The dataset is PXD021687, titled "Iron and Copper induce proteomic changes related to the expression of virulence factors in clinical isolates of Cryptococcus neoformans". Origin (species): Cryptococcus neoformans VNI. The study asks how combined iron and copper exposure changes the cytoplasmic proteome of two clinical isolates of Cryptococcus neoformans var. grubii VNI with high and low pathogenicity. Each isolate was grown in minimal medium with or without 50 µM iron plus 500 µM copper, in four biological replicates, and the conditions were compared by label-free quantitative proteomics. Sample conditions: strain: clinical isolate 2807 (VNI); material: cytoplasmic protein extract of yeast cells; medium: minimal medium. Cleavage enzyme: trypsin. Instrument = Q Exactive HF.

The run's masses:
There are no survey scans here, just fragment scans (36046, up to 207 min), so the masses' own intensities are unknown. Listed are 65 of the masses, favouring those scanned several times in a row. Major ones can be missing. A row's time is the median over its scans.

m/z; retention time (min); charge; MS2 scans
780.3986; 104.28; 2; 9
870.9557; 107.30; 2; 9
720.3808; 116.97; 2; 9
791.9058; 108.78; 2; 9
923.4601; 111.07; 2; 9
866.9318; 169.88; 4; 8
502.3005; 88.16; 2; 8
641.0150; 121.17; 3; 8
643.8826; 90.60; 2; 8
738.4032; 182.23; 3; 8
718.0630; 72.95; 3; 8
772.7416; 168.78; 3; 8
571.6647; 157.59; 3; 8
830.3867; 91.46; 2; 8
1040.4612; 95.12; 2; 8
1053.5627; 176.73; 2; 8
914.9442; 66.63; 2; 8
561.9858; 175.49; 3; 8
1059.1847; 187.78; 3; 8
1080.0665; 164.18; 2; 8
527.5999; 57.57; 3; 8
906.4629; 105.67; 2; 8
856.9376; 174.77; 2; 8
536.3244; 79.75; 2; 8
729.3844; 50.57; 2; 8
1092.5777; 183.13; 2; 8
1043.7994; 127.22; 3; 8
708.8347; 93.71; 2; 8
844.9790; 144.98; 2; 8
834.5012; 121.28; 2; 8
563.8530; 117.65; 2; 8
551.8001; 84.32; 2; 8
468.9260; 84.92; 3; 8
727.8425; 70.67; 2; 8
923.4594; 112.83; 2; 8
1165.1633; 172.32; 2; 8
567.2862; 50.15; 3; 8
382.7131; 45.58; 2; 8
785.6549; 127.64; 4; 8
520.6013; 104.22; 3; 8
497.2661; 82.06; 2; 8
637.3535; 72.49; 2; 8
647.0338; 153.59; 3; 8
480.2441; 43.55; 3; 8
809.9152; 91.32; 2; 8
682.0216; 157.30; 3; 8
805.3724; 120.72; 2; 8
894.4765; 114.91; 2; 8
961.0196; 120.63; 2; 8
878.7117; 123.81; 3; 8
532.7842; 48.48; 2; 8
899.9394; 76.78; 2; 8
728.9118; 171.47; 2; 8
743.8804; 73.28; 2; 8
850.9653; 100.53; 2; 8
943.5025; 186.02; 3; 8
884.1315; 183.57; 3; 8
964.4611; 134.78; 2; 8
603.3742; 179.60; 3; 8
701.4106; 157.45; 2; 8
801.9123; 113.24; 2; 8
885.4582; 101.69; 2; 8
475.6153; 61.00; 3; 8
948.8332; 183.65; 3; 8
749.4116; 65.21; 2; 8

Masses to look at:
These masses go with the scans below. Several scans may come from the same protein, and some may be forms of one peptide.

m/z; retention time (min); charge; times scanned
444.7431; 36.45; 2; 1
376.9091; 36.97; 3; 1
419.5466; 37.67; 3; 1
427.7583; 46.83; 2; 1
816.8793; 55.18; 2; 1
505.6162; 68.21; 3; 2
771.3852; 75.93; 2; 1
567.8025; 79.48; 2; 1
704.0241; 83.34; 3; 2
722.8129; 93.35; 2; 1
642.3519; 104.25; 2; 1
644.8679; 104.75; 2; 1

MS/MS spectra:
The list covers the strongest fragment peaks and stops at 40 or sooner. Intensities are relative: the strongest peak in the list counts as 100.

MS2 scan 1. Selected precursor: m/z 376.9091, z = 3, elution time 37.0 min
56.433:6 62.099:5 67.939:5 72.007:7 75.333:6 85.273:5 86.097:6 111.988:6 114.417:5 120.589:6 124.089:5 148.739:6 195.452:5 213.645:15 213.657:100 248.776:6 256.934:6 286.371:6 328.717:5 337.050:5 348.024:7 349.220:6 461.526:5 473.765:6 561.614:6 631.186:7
Fragment ions: 213.66 b4++; 86.10 Imm-L/I
Candidate peptides:
1. KLLALASKER (outside chance)
From: Cytoplasmic protein (CNAG_02079, J9VVJ6), if the peptide is right

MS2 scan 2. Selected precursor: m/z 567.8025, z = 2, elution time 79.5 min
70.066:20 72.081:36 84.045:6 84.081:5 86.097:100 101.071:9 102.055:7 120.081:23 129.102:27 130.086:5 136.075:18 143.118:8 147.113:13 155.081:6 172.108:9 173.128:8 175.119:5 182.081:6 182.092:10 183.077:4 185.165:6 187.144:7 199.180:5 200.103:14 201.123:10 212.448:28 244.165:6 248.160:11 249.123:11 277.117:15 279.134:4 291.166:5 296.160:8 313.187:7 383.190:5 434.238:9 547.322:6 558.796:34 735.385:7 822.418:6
Fragment ions: 147.11 y1; 248.16 y2; 434.24 y3; 547.32 y4; 735.39 y6; 822.42 y7; 200.10 b2; 313.19 b3; 129.10 y1-H2O; 130.09 y1-NH3; 182.09 b2-H2O; 183.08 b2-NH3; 296.16 b3-NH3; 383.19 b4-NH3; 101.07 a1; 172.11 a2; 558.80 p-H2O++; 173.13 int. LS-CO; 201.12 int. LS; 84.05 Imm-Q-NH3; 84.08 Imm-K-NH3; 86.10 Imm-L/I
Candidate peptides:
1. QALSGMLWTK (secure)
From: Cytoplasmic protein (CNAG_02079, J9VVJ6)

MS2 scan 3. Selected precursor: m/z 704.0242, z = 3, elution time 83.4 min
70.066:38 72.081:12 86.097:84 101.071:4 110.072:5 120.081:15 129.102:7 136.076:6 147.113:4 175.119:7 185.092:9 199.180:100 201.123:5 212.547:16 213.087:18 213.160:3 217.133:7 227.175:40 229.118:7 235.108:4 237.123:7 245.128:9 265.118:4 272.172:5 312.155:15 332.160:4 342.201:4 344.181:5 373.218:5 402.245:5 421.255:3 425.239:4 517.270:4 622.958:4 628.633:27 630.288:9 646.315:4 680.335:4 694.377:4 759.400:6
Fragment ions: 175.12 y1; 402.25 y3; 517.27 y4; 646.32 y5; 628.63 y16+++; 227.18 b2; 199.18 a2; 185.09 int. PD-CO; 213.09 int. PD; 213.16 int. VI; 312.16 int. PDV; 425.24 int. IPDV; 70.07 Imm-P; 72.08 Imm-V; 86.10 Imm-L/I; 101.07 Imm-Q; 110.07 Imm-H; 120.08 Imm-F
Candidate peptides:
1. LIPDVIFHSQAQDEDQVR (probable)
From: sphingolipid C(9)-methyltransferase (CNAG_01475, J9VT98)

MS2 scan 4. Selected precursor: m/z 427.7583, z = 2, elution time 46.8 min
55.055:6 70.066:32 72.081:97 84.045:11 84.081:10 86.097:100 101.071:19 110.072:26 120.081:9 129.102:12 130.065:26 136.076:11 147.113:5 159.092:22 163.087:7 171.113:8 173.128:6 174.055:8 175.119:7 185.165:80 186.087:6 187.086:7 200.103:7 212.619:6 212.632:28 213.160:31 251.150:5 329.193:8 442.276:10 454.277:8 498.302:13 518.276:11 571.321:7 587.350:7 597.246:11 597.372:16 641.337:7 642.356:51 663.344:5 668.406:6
Fragment ions: 175.12 y1; 329.19 y3; 442.28 y4; 571.32 y5; 642.36 y6; 213.16 b2; 185.17 a2; 171.11 int. VA; 70.07 Imm-P; 72.08 Imm-V; 84.05 Imm-E-H2O; 86.10 Imm-L/I
Candidate peptides:
1. LVAELGPR (secure)
From: Cytoplasmic protein (CNAG_02079, J9VVJ6)

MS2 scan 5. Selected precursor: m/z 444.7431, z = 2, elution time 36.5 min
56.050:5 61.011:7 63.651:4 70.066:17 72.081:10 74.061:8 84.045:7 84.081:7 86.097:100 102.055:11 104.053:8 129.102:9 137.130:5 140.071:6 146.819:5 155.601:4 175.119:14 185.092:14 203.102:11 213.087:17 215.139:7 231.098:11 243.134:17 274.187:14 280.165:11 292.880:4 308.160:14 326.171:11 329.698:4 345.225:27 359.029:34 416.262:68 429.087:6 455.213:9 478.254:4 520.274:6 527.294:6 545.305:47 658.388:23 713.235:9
Fragment ions: 175.12 y1; 274.19 y2; 345.23 y3; 416.26 y4; 545.31 y5; 658.39 y6; 329.70 y6++; 231.10 b2; 527.29 y5-H2O; 213.09 b2-H2O; 326.17 b3-H2O; 455.21 b4-H2O; 102.06 a1; 203.10 a2; 215.14 int. TL; 243.13 int. LE; 72.08 Imm-V; 74.06 Imm-T; 84.05 Imm-E-H2O; 86.10 Imm-L/I
Candidate peptides:
1. ETLEAAVR (secure)
From: asparagine synthase (glutamine-hydrolyzing) (CNAG_05425, J9VX68)

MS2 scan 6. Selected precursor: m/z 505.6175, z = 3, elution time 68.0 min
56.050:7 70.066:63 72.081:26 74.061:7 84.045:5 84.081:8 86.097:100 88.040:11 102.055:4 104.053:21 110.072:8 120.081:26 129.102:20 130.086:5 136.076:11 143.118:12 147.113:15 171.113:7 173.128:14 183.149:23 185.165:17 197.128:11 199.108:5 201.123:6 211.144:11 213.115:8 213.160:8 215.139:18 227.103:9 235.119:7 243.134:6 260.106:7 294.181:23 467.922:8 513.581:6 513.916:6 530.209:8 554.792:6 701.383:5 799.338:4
Fragment ions: 147.11 y1; 74.06 y1++; 294.18 y2; 701.38 y12++; 467.92 y12+++; 211.14 b2; 129.10 y1-H2O; 130.09 y1-NH3; 183.15 a2; 173.13 int. IS-CO; 201.12 int. IS; 70.07 Imm-P; 84.08 Imm-K-NH3; 86.10 Imm-L/I; 88.04 Imm-D; 110.07 Imm-H; 120.08 Imm-F; 136.08 Imm-Y
Candidate peptides:
1. LPGKPISHYLDFK (probable)
From: sphingolipid C(9)-methyltransferase (CNAG_01475, J9VT98)

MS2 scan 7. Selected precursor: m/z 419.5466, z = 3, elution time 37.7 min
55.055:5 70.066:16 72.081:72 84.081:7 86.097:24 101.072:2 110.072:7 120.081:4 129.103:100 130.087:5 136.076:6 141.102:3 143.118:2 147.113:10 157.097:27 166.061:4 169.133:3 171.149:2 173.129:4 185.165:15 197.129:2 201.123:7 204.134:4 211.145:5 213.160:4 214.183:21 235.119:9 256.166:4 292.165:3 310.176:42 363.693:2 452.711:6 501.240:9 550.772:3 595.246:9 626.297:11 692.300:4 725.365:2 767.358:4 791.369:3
Fragment ions: 147.11 y1; 310.18 y2; 767.36 y6; 452.71 y7++; 501.24 y8++; 550.77 y9++; 157.10 b2; 256.17 b3; 130.09 y1-NH3; 292.17 y2-H2O; 129.10 a2; 169.13 int. VP-CO; 197.13 int. VP; 235.12 int. PH; 692.30 int. PHNDID; 70.07 Imm-P; 72.08 Imm-V; 84.08 Imm-K-NH3; 86.10 Imm-L/I; 110.07 Imm-H; 136.08 Imm-Y
Candidate peptides:
1. GVVPHNDIDYK (secure)
From: asparagine synthase (glutamine-hydrolyzing) (CNAG_05425, J9VX68)

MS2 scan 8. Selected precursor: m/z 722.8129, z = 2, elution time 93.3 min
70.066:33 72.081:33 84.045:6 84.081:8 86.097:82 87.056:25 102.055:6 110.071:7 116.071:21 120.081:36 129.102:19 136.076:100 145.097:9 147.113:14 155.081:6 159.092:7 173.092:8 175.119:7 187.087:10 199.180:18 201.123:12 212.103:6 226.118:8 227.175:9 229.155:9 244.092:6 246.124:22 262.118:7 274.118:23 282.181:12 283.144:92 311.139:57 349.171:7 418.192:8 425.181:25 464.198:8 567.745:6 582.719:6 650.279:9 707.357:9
Fragment ions: 147.11 y1; 349.17 y3; 464.20 y4; 650.28 y5; 567.75 y9++; 311.14 b2; 425.18 b3; 129.10 y1-H2O; 283.14 a2; 212.10 int. NP; 246.12 int. SW-CO; 262.12 int. FN; 274.12 int. SW; 70.07 Imm-P; 84.08 Imm-K-NH3; 87.06 Imm-N; 120.08 Imm-F; 136.08 Imm-Y; 159.09 Imm-W
Candidate peptides:
1. YFNPSWWDSDK (secure)
From: asparagine synthase (glutamine-hydrolyzing) (CNAG_05425, J9VX68)

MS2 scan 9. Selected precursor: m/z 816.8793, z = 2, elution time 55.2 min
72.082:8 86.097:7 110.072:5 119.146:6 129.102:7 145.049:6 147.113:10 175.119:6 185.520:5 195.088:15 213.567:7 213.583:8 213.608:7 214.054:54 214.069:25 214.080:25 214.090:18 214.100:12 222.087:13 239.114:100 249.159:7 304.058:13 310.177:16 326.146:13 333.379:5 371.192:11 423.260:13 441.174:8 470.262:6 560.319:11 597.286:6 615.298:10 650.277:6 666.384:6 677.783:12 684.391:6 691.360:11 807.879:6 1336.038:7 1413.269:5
Fragment ions: 147.11 y1; 310.18 y2; 423.26 y3; 560.32 y4; 691.36 y5; 239.11 b2; 326.15 b3; 441.17 b4; 129.10 y1-H2O; 807.88 p-H2O++; 72.08 Imm-V; 86.10 Imm-L/I; 110.07 Imm-H
Candidate peptides:
1. THSDC[Carbamidomethyl]EVIMHLYK (secure)
From: asparagine synthase (glutamine-hydrolyzing) (CNAG_05425, J9VX68)

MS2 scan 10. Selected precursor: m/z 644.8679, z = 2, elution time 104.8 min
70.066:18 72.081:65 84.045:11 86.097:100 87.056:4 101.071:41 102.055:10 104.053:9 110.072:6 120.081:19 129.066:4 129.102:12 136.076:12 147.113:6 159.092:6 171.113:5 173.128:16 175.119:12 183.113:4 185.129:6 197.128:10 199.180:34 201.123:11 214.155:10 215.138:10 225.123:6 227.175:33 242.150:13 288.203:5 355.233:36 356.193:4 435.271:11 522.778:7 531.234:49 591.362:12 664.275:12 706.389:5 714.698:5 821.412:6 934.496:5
Fragment ions: none made
Candidate peptides: unknown

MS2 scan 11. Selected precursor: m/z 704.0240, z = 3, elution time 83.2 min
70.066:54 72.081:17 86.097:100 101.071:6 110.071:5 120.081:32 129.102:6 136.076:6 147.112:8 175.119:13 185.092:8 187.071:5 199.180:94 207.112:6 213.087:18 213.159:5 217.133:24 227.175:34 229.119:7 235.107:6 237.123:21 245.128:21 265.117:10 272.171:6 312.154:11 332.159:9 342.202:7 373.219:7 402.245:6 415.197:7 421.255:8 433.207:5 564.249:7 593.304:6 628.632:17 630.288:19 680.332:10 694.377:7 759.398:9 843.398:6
The same precursor as scan 3 and at about the same time. Shared peaks include that scan's b2, y1, y3 and y16+++.
Fragment ions: 175.12 y1; 402.25 y3; 628.63 y16+++; 227.18 b2; 199.18 a2; 185.09 int. PD-CO; 213.09 int. PD; 213.16 int. VI; 312.15 int. PDV; 415.20 int. SQAQ; 70.07 Imm-P; 72.08 Imm-V; 86.10 Imm-L/I; 101.07 Imm-Q; 110.07 Imm-H; 120.08 Imm-F
Candidate peptides:
1. LIPDVIFHSQAQDEDQVR (uncertain)
From: sphingolipid C(9)-methyltransferase (CNAG_01475, J9VT98), if the peptide is right
Likely interfering peptide: FPSTMYSGDFVR/2 at m/z 703.82, with 245.13 b2; 332.16 b3; 421.26 y3; 433.21 b4; 564.25 b5; 593.30 y5; 680.33 y6; 843.40 y7

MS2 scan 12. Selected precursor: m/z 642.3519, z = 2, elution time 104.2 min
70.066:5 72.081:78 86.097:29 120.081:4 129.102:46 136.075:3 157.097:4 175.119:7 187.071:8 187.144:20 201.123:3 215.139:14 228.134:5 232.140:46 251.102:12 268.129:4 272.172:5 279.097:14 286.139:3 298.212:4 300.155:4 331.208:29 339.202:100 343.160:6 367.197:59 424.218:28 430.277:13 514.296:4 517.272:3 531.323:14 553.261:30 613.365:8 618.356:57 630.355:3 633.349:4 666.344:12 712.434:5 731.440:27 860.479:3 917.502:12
Fragment ions: none made
Candidate peptides: no peptide assigned

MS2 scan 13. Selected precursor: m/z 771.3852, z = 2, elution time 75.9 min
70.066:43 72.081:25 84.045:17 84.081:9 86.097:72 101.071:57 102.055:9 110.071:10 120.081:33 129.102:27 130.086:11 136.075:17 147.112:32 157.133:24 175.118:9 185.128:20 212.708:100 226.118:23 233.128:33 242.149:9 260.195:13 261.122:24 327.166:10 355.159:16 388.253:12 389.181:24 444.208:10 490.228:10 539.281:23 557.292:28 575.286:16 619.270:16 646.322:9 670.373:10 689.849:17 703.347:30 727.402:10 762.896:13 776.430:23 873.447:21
Fragment ions: 147.11 y1; 260.20 y2; 388.25 y3; 776.43 y6; 689.85 y11++; 261.12 b2; 389.18 b3; 490.23 b4; 619.27 b5; 129.10 y1-H2O; 130.09 y1-NH3; 233.13 a2; 226.12 int. PQ; 242.15 int. QL; 327.17 int. PQT; 70.07 Imm-P; 84.05 Imm-E-H2O; 84.08 Imm-K-NH3; 86.10 Imm-L/I; 101.07 Imm-Q; 102.06 Imm-E; 120.08 Imm-F; 136.08 Imm-Y
Candidate peptides:
1. YPQTEFPYQQLK (secure)
From: Cytoplasmic protein (CNAG_02079, J9VVJ6)

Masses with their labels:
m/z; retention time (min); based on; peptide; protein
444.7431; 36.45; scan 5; ETLEAAVR; asparagine synthase (glutamine-hydrolyzing) (J9VX68)
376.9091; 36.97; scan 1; KLLALASKER (only a guess); Cytoplasmic protein (J9VVJ6), if the peptide is right
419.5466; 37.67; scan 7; GVVPHNDIDYK; asparagine synthase (glutamine-hydrolyzing) (J9VX68)
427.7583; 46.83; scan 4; LVAELGPR; Cytoplasmic protein (J9VVJ6)
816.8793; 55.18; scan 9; THSDC[Carbamidomethyl]EVIMHLYK; asparagine synthase (glutamine-hydrolyzing) (J9VX68)
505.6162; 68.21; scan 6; LPGKPISHYLDFK; sphingolipid C(9)-methyltransferase (J9VT98)
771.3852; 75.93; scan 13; YPQTEFPYQQLK; Cytoplasmic protein (J9VVJ6)
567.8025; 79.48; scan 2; QALSGMLWTK; Cytoplasmic protein (J9VVJ6)
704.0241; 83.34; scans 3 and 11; LIPDVIFHSQAQDEDQVR; sphingolipid C(9)-methyltransferase (J9VT98)
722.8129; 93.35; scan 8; YFNPSWWDSDK; asparagine synthase (glutamine-hydrolyzing) (J9VX68)
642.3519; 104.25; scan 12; unassigned; -
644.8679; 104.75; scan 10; unassigned; -

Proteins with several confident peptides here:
- Scans 2, 4 and 13: 3 peptides of Cytoplasmic protein (CNAG_02079, J9VVJ6). These scans cover residues 105-112, 241-252 and 576-585 of its 1147 residues. Scan 1 may belong here too.
- Scans 3 and 6: 2 peptides of sphingolipid C(9)-methyltransferase (CNAG_01475, J9VT98). These scans cover residues 92-104 and 164-181 of its 489 residues. Scan 11 may belong here too.
- Scans 5, 7, 8 and 9: 4 peptides of asparagine synthase (glutamine-hydrolyzing) (CNAG_05425, J9VX68). These scans cover residues 97-109, 196-217 and 221-228 of its 592 residues.